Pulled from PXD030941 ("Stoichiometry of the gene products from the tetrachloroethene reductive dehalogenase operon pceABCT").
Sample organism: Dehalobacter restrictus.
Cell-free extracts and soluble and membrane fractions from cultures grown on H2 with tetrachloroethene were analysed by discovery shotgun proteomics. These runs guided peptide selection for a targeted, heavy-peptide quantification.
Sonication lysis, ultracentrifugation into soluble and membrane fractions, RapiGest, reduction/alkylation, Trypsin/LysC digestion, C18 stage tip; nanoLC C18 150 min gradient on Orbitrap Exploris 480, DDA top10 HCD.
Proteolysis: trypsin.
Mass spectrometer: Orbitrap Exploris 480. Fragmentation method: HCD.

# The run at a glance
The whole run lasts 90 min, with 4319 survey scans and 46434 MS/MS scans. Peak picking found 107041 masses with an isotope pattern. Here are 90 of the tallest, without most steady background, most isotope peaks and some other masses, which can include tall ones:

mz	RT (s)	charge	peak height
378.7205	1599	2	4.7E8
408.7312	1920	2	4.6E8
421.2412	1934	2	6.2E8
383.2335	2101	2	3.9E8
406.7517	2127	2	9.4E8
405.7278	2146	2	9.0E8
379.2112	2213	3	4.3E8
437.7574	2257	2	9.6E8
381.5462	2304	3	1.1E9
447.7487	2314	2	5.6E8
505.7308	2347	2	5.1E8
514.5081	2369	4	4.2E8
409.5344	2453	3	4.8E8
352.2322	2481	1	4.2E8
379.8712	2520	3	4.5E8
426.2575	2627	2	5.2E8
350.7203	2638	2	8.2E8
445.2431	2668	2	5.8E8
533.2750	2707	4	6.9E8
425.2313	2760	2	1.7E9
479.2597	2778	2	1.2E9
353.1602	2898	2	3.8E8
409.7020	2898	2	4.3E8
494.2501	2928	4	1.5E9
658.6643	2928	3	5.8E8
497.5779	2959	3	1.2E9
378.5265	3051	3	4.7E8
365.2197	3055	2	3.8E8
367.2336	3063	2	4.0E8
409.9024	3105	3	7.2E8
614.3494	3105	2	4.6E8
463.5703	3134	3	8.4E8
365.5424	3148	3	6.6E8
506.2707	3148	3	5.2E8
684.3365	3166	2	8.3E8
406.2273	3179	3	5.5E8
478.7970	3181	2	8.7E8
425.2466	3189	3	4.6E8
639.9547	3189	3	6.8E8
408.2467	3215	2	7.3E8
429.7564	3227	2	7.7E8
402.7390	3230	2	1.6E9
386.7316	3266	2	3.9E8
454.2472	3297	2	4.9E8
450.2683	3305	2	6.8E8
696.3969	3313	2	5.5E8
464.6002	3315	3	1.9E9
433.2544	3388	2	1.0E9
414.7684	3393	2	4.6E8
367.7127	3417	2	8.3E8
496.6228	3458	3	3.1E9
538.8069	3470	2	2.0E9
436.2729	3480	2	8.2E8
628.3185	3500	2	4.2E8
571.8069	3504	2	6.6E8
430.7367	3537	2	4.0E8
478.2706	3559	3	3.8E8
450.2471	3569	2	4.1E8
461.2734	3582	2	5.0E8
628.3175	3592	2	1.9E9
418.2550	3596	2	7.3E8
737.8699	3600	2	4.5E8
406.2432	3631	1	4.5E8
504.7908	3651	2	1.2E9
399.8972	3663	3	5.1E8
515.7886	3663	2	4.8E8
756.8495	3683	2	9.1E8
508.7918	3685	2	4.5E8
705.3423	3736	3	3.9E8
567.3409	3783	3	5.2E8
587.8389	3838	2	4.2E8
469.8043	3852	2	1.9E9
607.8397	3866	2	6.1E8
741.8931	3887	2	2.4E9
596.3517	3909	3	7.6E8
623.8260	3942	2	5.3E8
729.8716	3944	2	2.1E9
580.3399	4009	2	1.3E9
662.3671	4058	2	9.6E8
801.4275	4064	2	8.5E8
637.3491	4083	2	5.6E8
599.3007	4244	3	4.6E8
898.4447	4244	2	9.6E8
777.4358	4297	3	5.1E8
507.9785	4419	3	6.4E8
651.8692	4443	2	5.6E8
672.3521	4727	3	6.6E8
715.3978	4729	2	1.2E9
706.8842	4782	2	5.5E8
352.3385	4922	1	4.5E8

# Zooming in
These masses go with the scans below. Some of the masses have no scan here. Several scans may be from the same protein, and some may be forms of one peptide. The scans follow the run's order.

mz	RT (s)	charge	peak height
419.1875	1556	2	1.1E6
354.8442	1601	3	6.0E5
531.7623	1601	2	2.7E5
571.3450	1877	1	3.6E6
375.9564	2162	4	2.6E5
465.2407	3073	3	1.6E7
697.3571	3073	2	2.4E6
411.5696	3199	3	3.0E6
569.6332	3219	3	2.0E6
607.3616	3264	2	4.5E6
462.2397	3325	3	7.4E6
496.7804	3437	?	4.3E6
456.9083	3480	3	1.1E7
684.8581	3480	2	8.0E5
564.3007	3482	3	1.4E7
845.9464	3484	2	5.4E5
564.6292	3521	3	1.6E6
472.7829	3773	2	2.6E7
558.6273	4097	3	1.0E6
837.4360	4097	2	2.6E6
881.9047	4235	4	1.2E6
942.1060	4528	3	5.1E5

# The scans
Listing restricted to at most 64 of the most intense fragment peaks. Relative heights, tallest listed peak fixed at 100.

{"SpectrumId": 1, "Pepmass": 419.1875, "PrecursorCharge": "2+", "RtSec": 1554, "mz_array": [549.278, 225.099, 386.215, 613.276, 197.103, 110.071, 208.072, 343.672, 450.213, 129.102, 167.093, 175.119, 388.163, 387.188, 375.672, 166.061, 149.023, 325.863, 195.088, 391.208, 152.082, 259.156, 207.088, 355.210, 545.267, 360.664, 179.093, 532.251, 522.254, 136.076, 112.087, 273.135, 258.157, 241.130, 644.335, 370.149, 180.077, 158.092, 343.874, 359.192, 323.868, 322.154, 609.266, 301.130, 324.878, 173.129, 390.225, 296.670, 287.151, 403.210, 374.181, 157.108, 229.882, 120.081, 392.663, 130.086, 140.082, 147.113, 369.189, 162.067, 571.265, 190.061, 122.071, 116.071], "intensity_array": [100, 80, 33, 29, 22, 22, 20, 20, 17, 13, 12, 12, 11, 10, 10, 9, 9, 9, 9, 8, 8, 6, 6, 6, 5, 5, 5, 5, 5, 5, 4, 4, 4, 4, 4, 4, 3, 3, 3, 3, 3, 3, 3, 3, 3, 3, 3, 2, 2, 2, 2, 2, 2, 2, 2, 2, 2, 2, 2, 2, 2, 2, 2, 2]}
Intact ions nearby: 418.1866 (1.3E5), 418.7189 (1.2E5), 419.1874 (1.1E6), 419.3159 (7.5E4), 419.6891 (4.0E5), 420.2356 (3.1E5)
Assigned peaks: 175.119 -> y(1), 322.154 -> y(2), 450.213 -> y(4), 613.276 -> y(5), 375.672 -> y(6)^2, 225.099 -> b(2), 388.163 -> b(3), 157.108 -> y(1)-H2O, 158.092 -> y(1)-NH3, 258.157 -> y(2)-CH4SO, 386.215 -> y(4)-CH4SO, 549.278 -> y(5)-CH4SO, 343.672 -> y(6)-CH4SO^2, 207.088 -> b(2)-H2O, 370.149 -> b(3)-H2O, 197.103 -> a(2), 387.188 -> prec-CH4SO^2, 110.071 -> Imm-H, 112.087 -> Imm-R-NH3, 136.076 -> Imm-Y
Call: SHYGAM(+15.99)R (prob. 99%)
Protein: DUF3343 domain-containing protein (GQ588_13085, A0A857DLN3)

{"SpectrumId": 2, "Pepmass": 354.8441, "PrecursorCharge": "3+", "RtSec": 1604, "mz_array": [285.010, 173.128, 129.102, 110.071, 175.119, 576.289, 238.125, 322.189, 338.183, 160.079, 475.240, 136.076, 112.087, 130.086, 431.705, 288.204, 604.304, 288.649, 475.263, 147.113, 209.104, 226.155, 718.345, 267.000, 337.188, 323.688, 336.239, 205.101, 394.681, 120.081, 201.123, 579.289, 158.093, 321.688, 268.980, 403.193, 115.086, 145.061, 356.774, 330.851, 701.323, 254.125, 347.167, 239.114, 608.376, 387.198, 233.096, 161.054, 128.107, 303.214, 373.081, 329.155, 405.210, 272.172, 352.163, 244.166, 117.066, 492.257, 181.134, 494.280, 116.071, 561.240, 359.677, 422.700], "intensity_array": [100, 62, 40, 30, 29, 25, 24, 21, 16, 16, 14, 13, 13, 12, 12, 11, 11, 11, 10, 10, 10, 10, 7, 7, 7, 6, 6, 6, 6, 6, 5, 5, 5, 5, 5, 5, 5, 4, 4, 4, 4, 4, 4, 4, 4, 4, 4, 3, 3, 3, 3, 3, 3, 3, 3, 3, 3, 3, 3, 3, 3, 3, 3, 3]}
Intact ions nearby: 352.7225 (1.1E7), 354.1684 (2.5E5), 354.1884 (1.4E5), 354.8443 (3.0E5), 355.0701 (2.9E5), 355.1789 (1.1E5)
Assigned peaks: 147.113 -> y(1), 303.214 -> y(2), 475.263 -> y(4), 604.304 -> y(5), 718.345 -> y(6), 359.677 -> y(6)^2, 403.193 -> y(7)^2, 431.705 -> y(8)^2, 201.123 -> b(2), 129.102 -> y(1)-H2O, 130.086 -> y(1)-NH3, 701.323 -> y(6)-NH3, 394.681 -> y(7)-NH3^2, 422.700 -> y(8)-H2O^2, 173.128 -> a(2), 329.155 -> internal GDR, 112.087 -> Imm-R-NH3
Call: SLGSNEGDRK (prob. 99%)
Protein: 2-amino-4-hydroxy-6-hydroxymethyldihydropteridine diphosphokinase (folK, A0A857DGN1)

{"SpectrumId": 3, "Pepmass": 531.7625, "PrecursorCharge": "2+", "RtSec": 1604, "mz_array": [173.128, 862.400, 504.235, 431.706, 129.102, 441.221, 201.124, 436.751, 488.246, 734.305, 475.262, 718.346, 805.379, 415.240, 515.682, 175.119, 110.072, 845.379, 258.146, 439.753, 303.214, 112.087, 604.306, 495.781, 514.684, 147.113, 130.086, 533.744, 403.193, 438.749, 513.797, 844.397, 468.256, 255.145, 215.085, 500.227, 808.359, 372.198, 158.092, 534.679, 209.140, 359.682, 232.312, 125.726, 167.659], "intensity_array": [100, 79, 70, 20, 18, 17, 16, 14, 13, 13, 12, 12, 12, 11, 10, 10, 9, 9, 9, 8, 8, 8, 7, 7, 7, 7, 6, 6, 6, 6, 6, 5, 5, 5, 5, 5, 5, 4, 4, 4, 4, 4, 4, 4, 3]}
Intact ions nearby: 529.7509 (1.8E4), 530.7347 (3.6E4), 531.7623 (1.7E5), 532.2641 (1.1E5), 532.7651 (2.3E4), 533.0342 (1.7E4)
The same neutral mass as scan 2, at another charge and at about the same time. Shared peaks include scan 2's y(1), y(2), y(4), y(5), y(6), y(6)^2, y(7)^2 and y(8)^2.
Assigned peaks: 147.113 -> y(1), 303.214 -> y(2), 475.262 -> y(4), 604.306 -> y(5), 718.346 -> y(6), 359.682 -> y(6)^2, 805.379 -> y(7), 403.193 -> y(7)^2, 862.400 -> y(8), 431.706 -> y(8)^2, 488.246 -> y(9)^2, 201.124 -> b(2), 258.146 -> b(3), 129.102 -> y(1)-H2O, 130.086 -> y(1)-NH3, 844.397 -> y(8)-H2O, 845.379 -> y(8)-NH3, 173.128 -> a(2), 112.087 -> Imm-R-NH3
Call: SLGSNEGDRK (prob. 99%)
Protein: 2-amino-4-hydroxy-6-hydroxymethyldihydropteridine diphosphokinase (folK, A0A857DGN1)

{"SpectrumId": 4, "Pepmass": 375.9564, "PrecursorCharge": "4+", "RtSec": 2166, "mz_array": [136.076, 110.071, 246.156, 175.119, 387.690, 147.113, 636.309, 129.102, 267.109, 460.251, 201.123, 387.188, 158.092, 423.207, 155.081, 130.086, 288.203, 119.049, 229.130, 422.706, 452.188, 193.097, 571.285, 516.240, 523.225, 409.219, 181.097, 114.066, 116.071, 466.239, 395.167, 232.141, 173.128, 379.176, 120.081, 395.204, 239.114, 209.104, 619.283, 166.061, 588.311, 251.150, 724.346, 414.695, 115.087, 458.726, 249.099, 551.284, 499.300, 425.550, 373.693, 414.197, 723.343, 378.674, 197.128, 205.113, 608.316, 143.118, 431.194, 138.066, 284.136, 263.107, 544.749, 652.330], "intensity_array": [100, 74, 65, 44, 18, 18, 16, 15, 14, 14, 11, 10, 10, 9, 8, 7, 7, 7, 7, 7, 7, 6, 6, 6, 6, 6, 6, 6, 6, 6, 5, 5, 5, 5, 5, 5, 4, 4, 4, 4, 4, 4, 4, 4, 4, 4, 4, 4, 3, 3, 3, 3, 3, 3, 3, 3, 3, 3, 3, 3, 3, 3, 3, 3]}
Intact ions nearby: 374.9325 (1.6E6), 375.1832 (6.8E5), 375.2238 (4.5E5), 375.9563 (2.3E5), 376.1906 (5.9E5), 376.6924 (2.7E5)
Assigned peaks: no assignments
Call: not identified
Part of the spectrum fits: HEQGAIHAADGYAR [z=4] - 175.119 -> y(1), 246.156 -> y(2), 267.109 -> b(2), 395.167 -> b(3), 409.219 -> y(3), 452.188 -> b(4), 466.239 -> y(4), 523.225 -> b(5), 636.309 -> b(6), 723.343 -> y(7)

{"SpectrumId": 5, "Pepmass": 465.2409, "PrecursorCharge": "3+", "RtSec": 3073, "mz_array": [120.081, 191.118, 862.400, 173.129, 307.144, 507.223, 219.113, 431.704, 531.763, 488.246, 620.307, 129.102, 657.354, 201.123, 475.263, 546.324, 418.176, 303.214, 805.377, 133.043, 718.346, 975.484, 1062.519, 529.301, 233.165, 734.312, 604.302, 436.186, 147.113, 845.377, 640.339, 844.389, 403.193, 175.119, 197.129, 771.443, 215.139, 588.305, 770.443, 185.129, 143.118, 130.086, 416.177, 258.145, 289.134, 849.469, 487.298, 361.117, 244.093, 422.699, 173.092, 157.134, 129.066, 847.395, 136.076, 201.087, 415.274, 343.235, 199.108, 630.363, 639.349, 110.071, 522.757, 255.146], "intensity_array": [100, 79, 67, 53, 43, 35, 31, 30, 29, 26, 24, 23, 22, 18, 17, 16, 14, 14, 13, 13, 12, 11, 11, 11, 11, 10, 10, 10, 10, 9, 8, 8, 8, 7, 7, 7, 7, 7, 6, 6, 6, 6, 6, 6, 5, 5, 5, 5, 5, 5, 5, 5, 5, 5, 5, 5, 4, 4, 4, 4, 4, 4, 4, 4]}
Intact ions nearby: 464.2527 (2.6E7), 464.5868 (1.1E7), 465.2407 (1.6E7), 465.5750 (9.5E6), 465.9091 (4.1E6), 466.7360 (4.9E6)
Against scan 2, this peptide measures about 331.19 Da heavier. Shared peaks include scan 2's y(1), y(2), y(4), y(5), y(6), y(7)^2 and y(8)^2.
Assigned peaks: 147.113 -> y(1), 303.214 -> y(2), 475.263 -> y(4), 604.302 -> y(5), 718.346 -> y(6), 805.377 -> y(7), 403.193 -> y(7)^2, 862.400 -> y(8), 431.704 -> y(8)^2, 975.484 -> y(9), 488.246 -> y(9)^2, 1062.519 -> y(10), 531.763 -> y(10)^2, 588.305 -> y(11)^2, 219.113 -> b(2), 129.102 -> y(1)-H2O, 130.086 -> y(1)-NH3, 844.389 -> y(8)-H2O, 845.377 -> y(8)-NH3, 422.699 -> y(8)-H2O^2, 522.757 -> y(10)-H2O^2, 191.118 -> a(2), 173.129 -> internal LS-CO, 201.123 -> internal LS, 244.093 -> internal NE, 258.145 -> internal SLG, 120.081 -> Imm-F
Call: AFLSLGSNEGDRK (prob. 99%)
Protein: 2-amino-4-hydroxy-6-hydroxymethyldihydropteridine diphosphokinase (folK, A0A857DGN1)
Probable second peptide in the scan: KITADQLLAEC(+57.02)K [z=3] - 307.144 -> y(2), 343.235 -> b(3), 436.186 -> y(3), 507.223 -> y(4), 529.301 -> b(5), 620.307 -> y(5), 657.354 -> b(6), 770.443 -> b(7)

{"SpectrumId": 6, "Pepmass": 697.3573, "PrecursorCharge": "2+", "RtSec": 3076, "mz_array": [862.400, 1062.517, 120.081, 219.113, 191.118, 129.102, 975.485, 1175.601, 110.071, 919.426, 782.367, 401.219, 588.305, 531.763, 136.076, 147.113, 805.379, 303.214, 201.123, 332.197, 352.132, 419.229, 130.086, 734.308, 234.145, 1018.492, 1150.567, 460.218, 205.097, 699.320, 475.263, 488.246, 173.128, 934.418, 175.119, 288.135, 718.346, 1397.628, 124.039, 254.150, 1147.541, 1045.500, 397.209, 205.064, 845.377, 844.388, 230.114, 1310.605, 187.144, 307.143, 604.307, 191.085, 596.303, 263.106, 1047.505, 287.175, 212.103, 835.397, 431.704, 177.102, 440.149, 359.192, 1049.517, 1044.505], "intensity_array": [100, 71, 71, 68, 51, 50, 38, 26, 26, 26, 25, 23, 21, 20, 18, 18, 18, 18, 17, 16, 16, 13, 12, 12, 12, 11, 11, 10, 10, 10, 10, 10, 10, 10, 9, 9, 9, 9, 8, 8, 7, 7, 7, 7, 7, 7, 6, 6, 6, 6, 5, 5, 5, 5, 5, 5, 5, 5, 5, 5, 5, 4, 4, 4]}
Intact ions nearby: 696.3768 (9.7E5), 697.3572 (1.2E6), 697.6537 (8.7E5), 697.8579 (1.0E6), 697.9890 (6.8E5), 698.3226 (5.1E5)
Same neutral mass as scan 5, at another charge and at about the same time. Shared peaks include that scan's y(7), y(8), y(8)^2, y(9), y(9)^2, y(10), y(10)^2 and y(11)^2.
Assigned peaks: 147.113 -> y(1), 303.214 -> y(2), 475.263 -> y(4), 604.307 -> y(5), 718.346 -> y(6), 805.379 -> y(7), 862.400 -> y(8), 431.704 -> y(8)^2, 975.485 -> y(9), 488.246 -> y(9)^2, 1062.517 -> y(10), 531.763 -> y(10)^2, 1175.601 -> y(11), 588.305 -> y(11)^2, 219.113 -> b(2), 332.197 -> b(3), 419.229 -> b(4), 129.102 -> y(1)-H2O, 130.086 -> y(1)-NH3, 844.388 -> y(8)-H2O, 845.377 -> y(8)-NH3, 1044.505 -> y(10)-H2O, 401.219 -> b(4)-H2O, 191.118 -> a(2), 173.128 -> internal LS-CO, 201.123 -> internal LS, 120.081 -> Imm-F
Call: AFLSLGSNEGDRK (prob. 99%)
Protein: 2-amino-4-hydroxy-6-hydroxymethyldihydropteridine diphosphokinase (folK, A0A857DGN1)

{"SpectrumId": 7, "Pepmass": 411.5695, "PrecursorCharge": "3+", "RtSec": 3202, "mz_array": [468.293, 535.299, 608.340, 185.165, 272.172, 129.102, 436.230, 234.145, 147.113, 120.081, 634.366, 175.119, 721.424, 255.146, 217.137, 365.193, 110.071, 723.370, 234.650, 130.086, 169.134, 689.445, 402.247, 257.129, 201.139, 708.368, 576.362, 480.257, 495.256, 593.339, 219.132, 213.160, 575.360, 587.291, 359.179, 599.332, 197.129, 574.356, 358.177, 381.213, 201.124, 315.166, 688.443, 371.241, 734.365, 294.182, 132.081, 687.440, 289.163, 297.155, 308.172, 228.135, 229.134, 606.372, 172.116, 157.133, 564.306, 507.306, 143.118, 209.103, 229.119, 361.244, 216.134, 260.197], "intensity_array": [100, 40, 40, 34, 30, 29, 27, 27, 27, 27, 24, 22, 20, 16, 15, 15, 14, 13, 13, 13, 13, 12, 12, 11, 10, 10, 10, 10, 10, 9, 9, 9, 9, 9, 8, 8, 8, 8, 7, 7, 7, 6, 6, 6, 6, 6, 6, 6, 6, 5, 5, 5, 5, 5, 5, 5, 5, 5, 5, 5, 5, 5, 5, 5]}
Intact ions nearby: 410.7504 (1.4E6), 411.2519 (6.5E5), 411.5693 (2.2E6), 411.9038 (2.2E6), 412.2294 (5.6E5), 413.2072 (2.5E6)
Assigned peaks: 175.119 -> y(1), 272.172 -> y(2), 371.241 -> y(3), 468.293 -> y(4), 234.650 -> y(4)^2, 599.332 -> y(5), 228.135 -> b(2), 365.193 -> b(3), 436.230 -> b(4), 535.299 -> b(5), 634.366 -> b(6), 255.146 -> y(2)-NH3, 507.306 -> a(5), 606.372 -> a(6), 294.182 -> internal PVP, 308.172 -> internal HAV, 110.071 -> Imm-H
Call: NLHAVVMPVPR (prob. 99%)
Protein: DUF3343 domain-containing protein (GQ588_13085, A0A857DLN3)

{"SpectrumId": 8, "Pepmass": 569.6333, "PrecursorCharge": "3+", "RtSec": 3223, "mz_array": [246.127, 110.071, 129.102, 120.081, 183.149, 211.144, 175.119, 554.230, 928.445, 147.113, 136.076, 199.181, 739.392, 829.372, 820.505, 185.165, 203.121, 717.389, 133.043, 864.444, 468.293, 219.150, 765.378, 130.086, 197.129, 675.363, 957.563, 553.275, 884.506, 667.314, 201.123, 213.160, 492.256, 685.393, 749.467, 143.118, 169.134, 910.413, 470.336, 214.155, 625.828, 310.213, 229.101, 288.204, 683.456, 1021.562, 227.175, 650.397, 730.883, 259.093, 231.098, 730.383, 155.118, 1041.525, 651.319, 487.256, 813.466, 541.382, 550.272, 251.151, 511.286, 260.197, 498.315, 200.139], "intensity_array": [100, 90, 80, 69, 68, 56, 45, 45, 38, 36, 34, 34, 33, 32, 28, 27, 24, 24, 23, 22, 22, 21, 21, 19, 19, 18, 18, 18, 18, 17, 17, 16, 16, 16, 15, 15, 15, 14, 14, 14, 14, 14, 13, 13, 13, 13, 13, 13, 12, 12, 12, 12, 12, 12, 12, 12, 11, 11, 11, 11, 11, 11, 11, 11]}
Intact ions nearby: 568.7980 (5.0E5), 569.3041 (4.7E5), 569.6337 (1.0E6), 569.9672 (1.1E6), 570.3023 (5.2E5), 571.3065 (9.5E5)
Assigned peaks: 175.119 -> y(1), 468.293 -> y(4), 813.466 -> y(7), 884.506 -> y(8), 1021.562 -> y(9), 511.286 -> y(9)^2, 717.389 -> y(13)^2, 650.397 -> y(6)-CH4SO, 749.467 -> y(7)-CH4SO, 820.505 -> y(8)-CH4SO, 957.563 -> y(9)-CH4SO, 685.393 -> y(13)-CH4SO^2, 133.043 -> a(1), 246.127 -> a(2), 110.071 -> Imm-H
Call: C(+57.02)IANNLHAVVM(+15.99)PVPR (prob. 90%)
Protein: DUF3343 domain-containing protein (GQ588_13085, A0A857DLN3)

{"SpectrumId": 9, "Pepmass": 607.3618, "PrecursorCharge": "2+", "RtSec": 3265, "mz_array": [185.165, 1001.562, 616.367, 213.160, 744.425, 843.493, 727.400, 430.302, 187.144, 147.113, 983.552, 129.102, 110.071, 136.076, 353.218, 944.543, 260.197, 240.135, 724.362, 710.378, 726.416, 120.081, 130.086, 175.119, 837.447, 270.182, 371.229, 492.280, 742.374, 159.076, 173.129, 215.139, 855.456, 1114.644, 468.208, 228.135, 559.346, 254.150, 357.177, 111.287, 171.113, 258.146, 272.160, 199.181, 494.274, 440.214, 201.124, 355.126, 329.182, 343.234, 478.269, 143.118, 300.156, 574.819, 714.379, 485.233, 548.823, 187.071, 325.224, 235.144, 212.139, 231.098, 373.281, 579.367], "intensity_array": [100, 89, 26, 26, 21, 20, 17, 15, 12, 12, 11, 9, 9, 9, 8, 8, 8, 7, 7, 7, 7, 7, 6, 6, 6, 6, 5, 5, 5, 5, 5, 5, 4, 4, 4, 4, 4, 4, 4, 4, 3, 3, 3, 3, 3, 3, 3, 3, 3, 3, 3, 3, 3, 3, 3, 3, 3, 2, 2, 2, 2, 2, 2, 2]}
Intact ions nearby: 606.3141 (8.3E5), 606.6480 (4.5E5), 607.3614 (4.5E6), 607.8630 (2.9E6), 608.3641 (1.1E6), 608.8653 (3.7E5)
Assigned peaks: 147.113 -> y(1), 260.197 -> y(2), 373.281 -> y(3), 430.302 -> y(4), 559.346 -> y(5), 616.367 -> y(6), 744.425 -> y(7), 843.493 -> y(8), 944.543 -> y(9), 1001.562 -> y(10), 1114.644 -> y(11), 213.160 -> b(2), 270.182 -> b(3), 371.229 -> b(4), 129.102 -> y(1)-H2O, 130.086 -> y(1)-NH3, 726.416 -> y(7)-H2O, 727.400 -> y(7)-NH3, 983.552 -> y(10)-H2O, 492.280 -> y(10)-H2O^2, 548.823 -> y(11)-H2O^2, 353.218 -> b(4)-H2O, 185.165 -> a(2), 343.234 -> a(4), 143.118 -> internal IG-CO, 159.076 -> internal GT, 171.113 -> internal IG, 173.129 -> internal TV-CO, 187.071 -> internal GE, 201.124 -> internal TV, 228.135 -> internal VQ, 240.135 -> internal GTV-H2O, 254.150 -> internal IGT-H2O, 258.146 -> internal GTV, 272.160 -> internal IGT, 300.156 -> internal EGL, 329.182 -> internal TVQ, 357.177 -> internal GEGL
Call: VIGTVQGEGLIK (prob. 99%)
Protein: 2-amino-4-hydroxy-6-hydroxymethyldihydropteridine diphosphokinase (folK, A0A857DGN1)

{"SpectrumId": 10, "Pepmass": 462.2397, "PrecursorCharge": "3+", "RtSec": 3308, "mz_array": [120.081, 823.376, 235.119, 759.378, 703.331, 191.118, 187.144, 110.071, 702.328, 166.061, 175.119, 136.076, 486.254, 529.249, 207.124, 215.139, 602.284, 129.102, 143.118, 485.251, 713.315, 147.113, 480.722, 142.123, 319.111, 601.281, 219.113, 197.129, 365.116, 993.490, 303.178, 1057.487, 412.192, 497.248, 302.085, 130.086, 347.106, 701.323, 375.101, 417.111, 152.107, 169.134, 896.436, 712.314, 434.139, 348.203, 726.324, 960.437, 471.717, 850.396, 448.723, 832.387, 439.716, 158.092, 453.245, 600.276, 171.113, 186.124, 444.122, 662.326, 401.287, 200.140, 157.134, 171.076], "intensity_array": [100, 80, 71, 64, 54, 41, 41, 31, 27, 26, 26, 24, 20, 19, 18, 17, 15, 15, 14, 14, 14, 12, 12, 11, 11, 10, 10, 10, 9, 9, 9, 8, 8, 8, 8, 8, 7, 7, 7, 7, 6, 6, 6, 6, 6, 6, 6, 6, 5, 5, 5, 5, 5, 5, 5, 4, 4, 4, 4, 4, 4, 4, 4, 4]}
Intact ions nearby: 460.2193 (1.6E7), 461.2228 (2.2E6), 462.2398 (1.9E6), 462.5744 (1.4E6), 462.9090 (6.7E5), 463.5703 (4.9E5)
Assigned peaks: 175.119 -> y(1), 303.178 -> y(2), 726.324 -> y(5), 823.376 -> y(6), 412.192 -> y(6)^2, 960.437 -> y(7), 480.722 -> y(7)^2, 1057.487 -> y(8), 529.249 -> y(8)^2, 215.139 -> b(2), 158.092 -> y(1)-NH3, 662.326 -> y(5)-CH4SO, 759.378 -> y(6)-CH4SO, 896.436 -> y(7)-CH4SO, 448.723 -> y(7)-CH4SO^2, 471.717 -> y(7)-H2O^2, 993.490 -> y(8)-CH4SO, 497.248 -> y(8)-CH4SO^2, 197.129 -> b(2)-H2O, 187.144 -> a(2), 348.203 -> internal IPH, 110.071 -> Imm-H, 120.081 -> Imm-F
Call: LTIPHPFM(+15.99)EQR (prob. 99%)
Protein: 2-amino-4-hydroxy-6-hydroxymethyldihydropteridine diphosphokinase (folK, A0A857DGN1)

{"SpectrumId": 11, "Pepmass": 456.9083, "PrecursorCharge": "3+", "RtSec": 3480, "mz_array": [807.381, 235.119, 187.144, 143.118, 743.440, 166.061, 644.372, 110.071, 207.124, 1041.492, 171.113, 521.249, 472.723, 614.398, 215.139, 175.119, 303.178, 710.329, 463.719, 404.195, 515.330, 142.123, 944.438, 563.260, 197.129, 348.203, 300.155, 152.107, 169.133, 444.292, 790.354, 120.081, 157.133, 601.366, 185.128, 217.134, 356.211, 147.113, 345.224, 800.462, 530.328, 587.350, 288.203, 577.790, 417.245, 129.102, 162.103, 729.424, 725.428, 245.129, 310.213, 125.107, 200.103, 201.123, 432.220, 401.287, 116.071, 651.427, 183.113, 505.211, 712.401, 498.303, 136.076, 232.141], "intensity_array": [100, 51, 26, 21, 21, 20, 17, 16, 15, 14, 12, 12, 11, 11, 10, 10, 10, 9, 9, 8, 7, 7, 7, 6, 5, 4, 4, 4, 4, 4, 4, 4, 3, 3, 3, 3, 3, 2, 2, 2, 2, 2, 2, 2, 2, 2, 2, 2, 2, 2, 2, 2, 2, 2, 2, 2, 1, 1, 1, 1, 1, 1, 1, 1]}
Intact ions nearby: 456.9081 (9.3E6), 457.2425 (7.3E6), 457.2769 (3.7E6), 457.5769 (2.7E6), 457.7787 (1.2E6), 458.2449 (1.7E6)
Relative to scan 10, this peptide measures about 15.99 Da lighter. Recurring here: that scan's b(2), y(1) and y(2). Shifted by that mass, divided by the ion's charge: scan 10's y(5) to 710.329, y(6) to 807.381, y(6)^2 to 404.195, y(7) to 944.438, y(7)^2 to 472.723.
Assigned peaks: 175.119 -> y(1), 303.178 -> y(2), 432.220 -> y(3), 563.260 -> y(4), 710.329 -> y(5), 807.381 -> y(6), 404.195 -> y(6)^2, 944.438 -> y(7), 472.723 -> y(7)^2, 1041.492 -> y(8), 521.249 -> y(8)^2, 577.790 -> y(9)^2, 215.139 -> b(2), 790.354 -> y(6)-NH3, 463.719 -> y(7)-H2O^2, 197.129 -> b(2)-H2O, 310.213 -> b(3)-H2O, 187.144 -> a(2), 207.124 -> internal PH-CO, 217.134 -> internal PF-CO, 235.119 -> internal PH, 245.129 -> internal PF, 348.203 -> internal IPH, 505.211 -> internal PFME, 110.071 -> Imm-H, 120.081 -> Imm-F
Call: LTIPHPFMEQR (prob. 99%)
Protein: 2-amino-4-hydroxy-6-hydroxymethyldihydropteridine diphosphokinase (folK, A0A857DGN1)

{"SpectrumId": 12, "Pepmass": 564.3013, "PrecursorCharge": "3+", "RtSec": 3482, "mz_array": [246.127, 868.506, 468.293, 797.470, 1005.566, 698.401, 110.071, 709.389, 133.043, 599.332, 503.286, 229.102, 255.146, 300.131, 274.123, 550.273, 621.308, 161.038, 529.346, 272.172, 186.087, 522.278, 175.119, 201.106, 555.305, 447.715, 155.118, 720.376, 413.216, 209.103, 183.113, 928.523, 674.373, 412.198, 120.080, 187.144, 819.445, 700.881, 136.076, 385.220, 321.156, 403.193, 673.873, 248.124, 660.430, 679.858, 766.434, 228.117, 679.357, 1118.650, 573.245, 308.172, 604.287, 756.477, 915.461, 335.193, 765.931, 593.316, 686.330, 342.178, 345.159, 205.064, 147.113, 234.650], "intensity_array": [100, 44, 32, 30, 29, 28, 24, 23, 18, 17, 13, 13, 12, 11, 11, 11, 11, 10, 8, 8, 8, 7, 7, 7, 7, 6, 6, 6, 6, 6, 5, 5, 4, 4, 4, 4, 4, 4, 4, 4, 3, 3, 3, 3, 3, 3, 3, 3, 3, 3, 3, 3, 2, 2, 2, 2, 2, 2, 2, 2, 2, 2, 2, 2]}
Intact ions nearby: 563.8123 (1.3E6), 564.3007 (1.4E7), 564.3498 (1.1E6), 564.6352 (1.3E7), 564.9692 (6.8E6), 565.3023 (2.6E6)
Against scan 8, the neutral mass is about 16.00 Da lighter. The peaks in common include that scan's y(1) and y(4). Moved by the same mass, divided by the ion's charge: scan 8's y(7) to 797.470, y(8) to 868.506, y(9) to 1005.566, y(9)^2 to 503.286, y(13)^2 to 709.389.
Assigned peaks: 175.119 -> y(1), 272.172 -> y(2), 468.293 -> y(4), 234.650 -> y(4)^2, 599.332 -> y(5), 698.401 -> y(6), 797.470 -> y(7), 868.506 -> y(8), 1005.566 -> y(9), 503.286 -> y(9)^2, 1118.650 -> y(10), 673.873 -> y(12)^2, 709.389 -> y(13)^2, 765.931 -> y(14)^2, 274.123 -> b(2), 345.159 -> b(3), 573.245 -> b(5), 686.330 -> b(6), 412.198 -> b(7)^2, 447.715 -> b(8)^2, 255.146 -> y(2)-NH3, 700.881 -> y(13)-NH3^2, 403.193 -> b(7)-H2O^2, 133.043 -> a(1), 246.127 -> a(2), 186.087 -> internal AN, 201.106 -> internal MP-CO, 209.103 -> internal HA, 229.102 -> internal MP, 300.131 -> internal ANN, 308.172 -> internal HAV, 342.178 -> internal NNL, 413.216 -> internal IANN, 110.071 -> Imm-H, 674.373 -> y(12)^2 M+1, 766.434 -> y(14)^2 M+1
Call: C(+57.02)IANNLHAVVMPVPR (prob. 99%)
Protein: DUF3343 domain-containing protein (GQ588_13085, A0A857DLN3)

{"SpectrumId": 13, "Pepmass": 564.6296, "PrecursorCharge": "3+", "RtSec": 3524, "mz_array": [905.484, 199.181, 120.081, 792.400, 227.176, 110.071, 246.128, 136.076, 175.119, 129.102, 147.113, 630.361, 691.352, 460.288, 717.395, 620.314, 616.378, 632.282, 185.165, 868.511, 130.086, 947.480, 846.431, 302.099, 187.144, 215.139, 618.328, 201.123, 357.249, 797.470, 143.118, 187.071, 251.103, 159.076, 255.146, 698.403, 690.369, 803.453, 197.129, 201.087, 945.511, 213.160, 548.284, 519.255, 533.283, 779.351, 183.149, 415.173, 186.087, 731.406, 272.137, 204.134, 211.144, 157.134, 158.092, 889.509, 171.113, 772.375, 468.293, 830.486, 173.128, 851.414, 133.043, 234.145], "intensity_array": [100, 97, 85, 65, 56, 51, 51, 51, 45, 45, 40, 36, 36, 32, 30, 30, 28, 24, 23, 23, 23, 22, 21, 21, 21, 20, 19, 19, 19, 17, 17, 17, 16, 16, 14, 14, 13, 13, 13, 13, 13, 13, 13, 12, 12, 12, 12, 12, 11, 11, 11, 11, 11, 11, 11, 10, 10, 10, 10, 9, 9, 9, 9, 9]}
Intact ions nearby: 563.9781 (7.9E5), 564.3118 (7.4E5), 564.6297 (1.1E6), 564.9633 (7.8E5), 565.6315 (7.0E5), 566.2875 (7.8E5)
Assigned peaks: 175.119 -> y(1), 468.293 -> y(4), 698.403 -> y(6), 797.470 -> y(7), 868.511 -> y(8), 158.092 -> y(1)-NH3, 255.146 -> y(2)-NH3, 133.043 -> a(1), 246.128 -> a(2), 110.071 -> Imm-H
Call: C(+57.02)IAN(+0.98)NLHAVVMPVPR (prob. 30%); C(+57.02)IANN(+0.98)LHAVVMPVPR (prob. 30%)
Protein: DUF3343 domain-containing protein (GQ588_13085, A0A857DLN3), if the peptide is right

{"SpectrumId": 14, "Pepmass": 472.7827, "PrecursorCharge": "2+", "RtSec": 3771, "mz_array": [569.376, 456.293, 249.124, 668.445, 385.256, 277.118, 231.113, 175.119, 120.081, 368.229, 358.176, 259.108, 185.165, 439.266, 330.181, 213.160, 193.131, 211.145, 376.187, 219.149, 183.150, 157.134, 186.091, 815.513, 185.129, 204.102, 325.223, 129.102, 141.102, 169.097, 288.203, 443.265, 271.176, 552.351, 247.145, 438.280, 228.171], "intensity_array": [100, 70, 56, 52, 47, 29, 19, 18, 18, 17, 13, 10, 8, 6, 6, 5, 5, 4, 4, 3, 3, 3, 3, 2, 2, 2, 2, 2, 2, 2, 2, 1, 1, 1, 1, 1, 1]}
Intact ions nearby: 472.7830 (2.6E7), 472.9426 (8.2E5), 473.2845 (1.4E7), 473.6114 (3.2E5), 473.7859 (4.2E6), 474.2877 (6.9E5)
Assigned peaks: 175.119 -> y(1), 288.203 -> y(2), 385.256 -> y(3), 456.293 -> y(4), 569.376 -> y(5), 668.445 -> y(6), 815.513 -> y(7), 277.118 -> b(2), 376.187 -> b(3), 271.176 -> y(2)-NH3, 368.229 -> y(3)-NH3, 438.280 -> y(4)-H2O, 439.266 -> y(4)-NH3, 552.351 -> y(5)-NH3, 259.108 -> b(2)-H2O, 358.176 -> b(3)-H2O, 249.124 -> a(2), 141.102 -> internal AP-CO, 157.134 -> internal LA-CO, 169.097 -> internal AP, 183.150 -> internal PL-CO, 185.129 -> internal LA, 185.165 -> internal VL-CO, 211.145 -> internal PL, 213.160 -> internal VL, 219.149 -> internal FV-CO, 247.145 -> internal FV, 120.081 -> Imm-F
Call: EFVLAPLR (prob. 99%)
Protein: 2-amino-4-hydroxy-6-hydroxymethyldihydropteridine diphosphokinase (folK, A0A857DGN1)

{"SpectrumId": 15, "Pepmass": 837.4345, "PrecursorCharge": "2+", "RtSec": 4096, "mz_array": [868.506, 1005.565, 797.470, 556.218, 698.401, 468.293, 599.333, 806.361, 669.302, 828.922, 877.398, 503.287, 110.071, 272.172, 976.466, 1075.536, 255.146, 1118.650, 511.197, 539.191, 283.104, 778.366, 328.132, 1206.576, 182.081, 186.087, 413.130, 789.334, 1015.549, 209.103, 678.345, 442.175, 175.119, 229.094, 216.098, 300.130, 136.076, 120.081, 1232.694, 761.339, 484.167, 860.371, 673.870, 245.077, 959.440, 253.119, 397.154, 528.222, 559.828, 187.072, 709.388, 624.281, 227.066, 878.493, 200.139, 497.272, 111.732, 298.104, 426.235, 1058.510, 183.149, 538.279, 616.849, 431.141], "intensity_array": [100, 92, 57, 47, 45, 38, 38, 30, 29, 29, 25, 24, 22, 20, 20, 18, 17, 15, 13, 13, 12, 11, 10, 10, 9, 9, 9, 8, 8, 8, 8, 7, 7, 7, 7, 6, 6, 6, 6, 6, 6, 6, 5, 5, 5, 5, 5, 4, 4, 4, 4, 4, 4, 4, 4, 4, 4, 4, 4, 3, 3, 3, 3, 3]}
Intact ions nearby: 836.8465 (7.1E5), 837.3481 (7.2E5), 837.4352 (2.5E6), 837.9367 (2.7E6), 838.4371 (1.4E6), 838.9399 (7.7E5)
Against scan 12, this peptide measures about 17.03 Da lighter. The peaks in common include scan 12's y(6), y(7), y(8), y(9), y(9)^2, y(10), y(12)^2 and y(13)^2. Moved by the same mass: that scan's b(3) to 328.132, b(5) to 556.218, b(6) to 669.302.
Assigned peaks: 175.119 -> y(1), 272.172 -> y(2), 468.293 -> y(4), 599.333 -> y(5), 698.401 -> y(6), 797.470 -> y(7), 868.506 -> y(8), 1005.565 -> y(9), 503.287 -> y(9)^2, 1118.650 -> y(10), 559.828 -> y(10)^2, 1232.694 -> y(11), 616.849 -> y(11)^2, 673.870 -> y(12)^2, 709.388 -> y(13)^2, 328.132 -> b(3), 442.175 -> b(4), 556.218 -> b(5), 669.302 -> b(6), 806.361 -> b(7), 877.398 -> b(8), 976.466 -> b(9), 1075.536 -> b(10), 1206.576 -> b(11), 255.146 -> y(2)-NH3, 539.191 -> b(5)-NH3, 789.334 -> b(7)-NH3, 860.371 -> b(8)-NH3, 959.440 -> b(9)-NH3, 1058.510 -> b(10)-NH3, 528.222 -> a(5), 778.366 -> a(7), 828.922 -> prec-NH3^2, 186.087 -> internal AN, 209.103 -> internal HA, 229.094 -> internal NN, 300.130 -> internal ANN, 110.071 -> Imm-H
Call: C(+39.99)IANNLHAVVMPVPR (prob. 75%)
Protein: DUF3343 domain-containing protein (GQ588_13085, A0A857DLN3), if the peptide is right

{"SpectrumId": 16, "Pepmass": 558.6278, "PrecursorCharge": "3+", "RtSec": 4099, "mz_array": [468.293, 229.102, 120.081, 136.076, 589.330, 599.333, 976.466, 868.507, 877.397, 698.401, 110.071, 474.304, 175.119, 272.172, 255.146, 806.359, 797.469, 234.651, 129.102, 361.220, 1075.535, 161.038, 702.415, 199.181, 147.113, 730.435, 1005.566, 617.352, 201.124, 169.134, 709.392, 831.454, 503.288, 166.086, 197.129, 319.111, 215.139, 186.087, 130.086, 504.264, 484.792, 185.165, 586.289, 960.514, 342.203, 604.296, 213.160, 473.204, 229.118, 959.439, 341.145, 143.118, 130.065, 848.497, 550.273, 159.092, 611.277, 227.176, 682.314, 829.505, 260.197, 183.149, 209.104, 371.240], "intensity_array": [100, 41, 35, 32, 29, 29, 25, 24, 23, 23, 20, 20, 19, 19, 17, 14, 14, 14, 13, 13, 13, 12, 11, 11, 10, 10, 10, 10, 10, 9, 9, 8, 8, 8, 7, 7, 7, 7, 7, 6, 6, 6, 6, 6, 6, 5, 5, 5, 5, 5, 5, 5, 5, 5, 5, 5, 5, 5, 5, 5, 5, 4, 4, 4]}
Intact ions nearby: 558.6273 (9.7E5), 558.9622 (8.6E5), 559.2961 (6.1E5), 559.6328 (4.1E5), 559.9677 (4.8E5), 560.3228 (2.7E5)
Against scan 12, the neutral mass is about 17.02 Da lighter. Recurring here: scan 12's y(4)^2, y(5), y(6), y(7), y(8), y(9), y(9)^2 and y(13)^2.
Assigned peaks: 175.119 -> y(1), 272.172 -> y(2), 371.240 -> y(3), 468.293 -> y(4), 234.651 -> y(4)^2, 599.333 -> y(5), 698.401 -> y(6), 797.469 -> y(7), 868.507 -> y(8), 1005.566 -> y(9), 503.288 -> y(9)^2, 709.392 -> y(13)^2, 806.359 -> b(7), 877.397 -> b(8), 976.466 -> b(9), 1075.535 -> b(10), 255.146 -> y(2)-NH3, 959.439 -> b(9)-NH3, 229.102 -> a(2), 169.134 -> internal PV-CO, 186.087 -> internal AN, 197.129 -> internal PV, 209.104 -> internal HA, 110.071 -> Imm-H
Call: C(+39.99)IANNLHAVVMPVPR (prob. 70%)
Protein: DUF3343 domain-containing protein (GQ588_13085, A0A857DLN3), if the peptide is right

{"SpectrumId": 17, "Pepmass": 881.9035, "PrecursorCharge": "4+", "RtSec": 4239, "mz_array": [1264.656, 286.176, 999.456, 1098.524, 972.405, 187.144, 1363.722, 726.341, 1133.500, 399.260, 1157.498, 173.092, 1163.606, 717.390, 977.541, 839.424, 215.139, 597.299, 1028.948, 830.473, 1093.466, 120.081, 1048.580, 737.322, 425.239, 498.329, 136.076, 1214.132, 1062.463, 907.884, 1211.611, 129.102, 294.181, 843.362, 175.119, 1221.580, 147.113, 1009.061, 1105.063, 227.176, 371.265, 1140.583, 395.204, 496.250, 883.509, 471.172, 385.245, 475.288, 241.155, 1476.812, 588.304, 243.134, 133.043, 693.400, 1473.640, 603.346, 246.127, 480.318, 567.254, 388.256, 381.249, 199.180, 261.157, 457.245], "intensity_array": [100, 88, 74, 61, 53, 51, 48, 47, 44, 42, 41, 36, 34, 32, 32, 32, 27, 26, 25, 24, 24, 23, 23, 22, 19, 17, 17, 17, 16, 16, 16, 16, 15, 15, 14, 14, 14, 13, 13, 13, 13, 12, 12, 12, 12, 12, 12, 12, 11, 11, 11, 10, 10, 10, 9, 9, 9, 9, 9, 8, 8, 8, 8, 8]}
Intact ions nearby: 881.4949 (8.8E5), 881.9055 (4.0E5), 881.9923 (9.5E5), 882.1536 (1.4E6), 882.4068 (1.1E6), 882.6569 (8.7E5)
Assigned peaks: 175.119 -> y(1), 395.204 -> y(3), 496.250 -> y(4), 597.299 -> y(5), 726.341 -> y(6), 839.424 -> y(7), 999.456 -> y(8), 1098.524 -> y(9), 1211.611 -> y(10), 1062.463 -> b(8), 1133.500 -> b(9), 567.254 -> b(9)^2, 1473.640 -> b(12), 737.322 -> b(12)^2, 843.362 -> b(14)^2, 907.884 -> b(15)^2, 972.405 -> b(16)^2, 1028.948 -> b(17)^2, 1093.466 -> b(18)^2, 1157.498 -> b(19)^2, 215.139 -> internal EI-CO, 243.134 -> internal EI, 471.172 -> internal PDEE, 120.081 -> Imm-F, 133.043 -> Imm-C(cam), 136.076 -> Imm-Y
Call: YEDHRDFVAPENPDEEIEQIVC(+57.02)IETTGYR (prob. 99%)
Protein: DUF3343 domain-containing protein (GQ588_13085, A0A857DLN3)
Probable second peptide in the scan: TALLVTDAFLNQSGLAK [z=2] - 147.113 -> y(1), 173.092 -> b(2), 286.176 -> b(3), 388.256 -> y(4), 399.260 -> b(4), 475.288 -> y(5), 498.329 -> b(5), 603.346 -> y(6), 717.390 -> y(7), 830.473 -> y(8), 977.541 -> y(9), 1048.580 -> y(10), 1163.606 -> y(11), 1264.656 -> y(12), 1363.722 -> y(13), 1476.812 -> y(14)

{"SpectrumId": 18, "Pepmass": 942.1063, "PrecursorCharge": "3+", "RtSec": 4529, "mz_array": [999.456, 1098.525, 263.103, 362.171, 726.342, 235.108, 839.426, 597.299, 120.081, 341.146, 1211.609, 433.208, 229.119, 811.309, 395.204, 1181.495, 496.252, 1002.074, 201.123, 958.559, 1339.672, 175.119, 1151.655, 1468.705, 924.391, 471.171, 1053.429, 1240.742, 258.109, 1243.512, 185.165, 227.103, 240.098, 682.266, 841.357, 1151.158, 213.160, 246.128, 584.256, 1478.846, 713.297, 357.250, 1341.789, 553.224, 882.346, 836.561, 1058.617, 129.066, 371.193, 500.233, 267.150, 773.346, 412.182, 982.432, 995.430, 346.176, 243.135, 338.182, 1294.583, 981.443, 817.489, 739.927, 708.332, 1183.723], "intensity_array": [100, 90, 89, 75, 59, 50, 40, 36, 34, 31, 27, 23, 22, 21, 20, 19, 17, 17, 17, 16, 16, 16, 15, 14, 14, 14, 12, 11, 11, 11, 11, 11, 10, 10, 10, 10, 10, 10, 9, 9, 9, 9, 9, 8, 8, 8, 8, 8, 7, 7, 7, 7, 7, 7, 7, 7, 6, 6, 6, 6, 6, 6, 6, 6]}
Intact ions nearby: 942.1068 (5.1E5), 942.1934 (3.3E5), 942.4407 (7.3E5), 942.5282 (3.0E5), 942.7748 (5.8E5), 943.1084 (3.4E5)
Compared with scan 17, the neutral mass is about 700.29 Da lighter. Shared peaks include scan 17's y(3), y(4), y(5), y(6), y(7), y(8), y(9) and y(10). Moved by the same mass: scan 17's b(8) to 362.171 (b(3) here), b(9) to 433.208 (b(4) here), b(12) to 773.346 (b(7) here).
Assigned peaks: 175.119 -> y(1), 338.182 -> y(2), 395.204 -> y(3), 496.252 -> y(4), 597.299 -> y(5), 726.342 -> y(6), 839.426 -> y(7), 999.456 -> y(8), 500.233 -> y(8)^2, 1098.525 -> y(9), 1211.609 -> y(10), 1339.672 -> y(11), 1468.705 -> y(12), 263.103 -> b(2), 362.171 -> b(3), 433.208 -> b(4), 773.346 -> b(7), 1243.512 -> b(11), 708.332 -> y(6)-H2O, 981.443 -> y(8)-H2O, 982.432 -> y(8)-NH3, 235.108 -> a(2), 185.165 -> internal IV-CO, 213.160 -> internal IV, 227.103 -> internal PE, 240.098 -> internal EQ-H2O, 243.135 -> internal EI, 258.109 -> internal EQ, 341.146 -> internal PEN, 371.193 -> internal IEQ, 412.182 -> internal APEN, 471.171 -> internal PDEE, 553.224 -> internal PENPD, 584.256 -> internal PDEEI, 682.266 -> internal PENPDE, 713.297 -> internal PDEEIE, 120.081 -> Imm-F
Call: DFVAPENPDEEIEQIVC(+57.02)IETTGYR (prob. 99%)
Protein: DUF3343 domain-containing protein (GQ588_13085, A0A857DLN3)

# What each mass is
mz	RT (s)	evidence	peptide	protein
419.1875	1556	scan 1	SHYGAM(+15.99)R	DUF3343 domain-containing protein (A0A857DLN3)
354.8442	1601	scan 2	SLGSNEGDRK	folK
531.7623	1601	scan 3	SLGSNEGDRK	folK
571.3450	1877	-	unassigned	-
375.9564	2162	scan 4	unassigned	-
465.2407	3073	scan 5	AFLSLGSNEGDRK	folK
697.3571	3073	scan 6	AFLSLGSNEGDRK	folK
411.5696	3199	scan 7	NLHAVVMPVPR	DUF3343 domain-containing protein (A0A857DLN3)
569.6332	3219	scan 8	C(+57.02)IANNLHAVVM(+15.99)PVPR	DUF3343 domain-containing protein (A0A857DLN3)
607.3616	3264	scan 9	VIGTVQGEGLIK	folK
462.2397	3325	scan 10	LTIPHPFM(+15.99)EQR	folK
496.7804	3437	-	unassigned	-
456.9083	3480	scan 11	LTIPHPFMEQR	folK
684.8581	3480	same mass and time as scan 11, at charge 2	LTIPHPFMEQR	folK
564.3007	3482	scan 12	C(+57.02)IANNLHAVVMPVPR	DUF3343 domain-containing protein (A0A857DLN3)
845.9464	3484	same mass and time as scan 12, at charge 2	C(+57.02)IANNLHAVVMPVPR	DUF3343 domain-containing protein (A0A857DLN3)
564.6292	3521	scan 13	C(+57.02)IAN(+0.98)NLHAVVMPVPR (only a guess)	DUF3343 domain-containing protein (A0A857DLN3), if the peptide is right
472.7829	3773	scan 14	EFVLAPLR	folK
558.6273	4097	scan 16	C(+39.99)IANNLHAVVMPVPR (uncertain)	DUF3343 domain-containing protein (A0A857DLN3), if the peptide is right
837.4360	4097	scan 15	C(+39.99)IANNLHAVVMPVPR (uncertain)	DUF3343 domain-containing protein (A0A857DLN3), if the peptide is right
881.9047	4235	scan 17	YEDHRDFVAPENPDEEIEQIVC(+57.02)IETTGYR	DUF3343 domain-containing protein (A0A857DLN3)
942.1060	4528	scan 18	DFVAPENPDEEIEQIVC(+57.02)IETTGYR	DUF3343 domain-containing protein (A0A857DLN3)

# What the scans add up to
- Scans 1, 7, 8, 12, 17 and 18: 5 peptides of DUF3343 domain-containing protein (GQ588_13085, A0A857DLN3). These scans cover residues 9-15, 20-34 and 46-74 of its 82 residues. Scans 13, 15 and 16 may belong here too.
- Scans 2, 3, 5, 6, 9, 10, 11 and 14: 5 peptides of 2-amino-4-hydroxy-6-hydroxymethyldihydropteridine diphosphokinase (folK, A0A857DGN1). These scans cover residues 3-15, 110-128 and 141-152 of its 157 residues.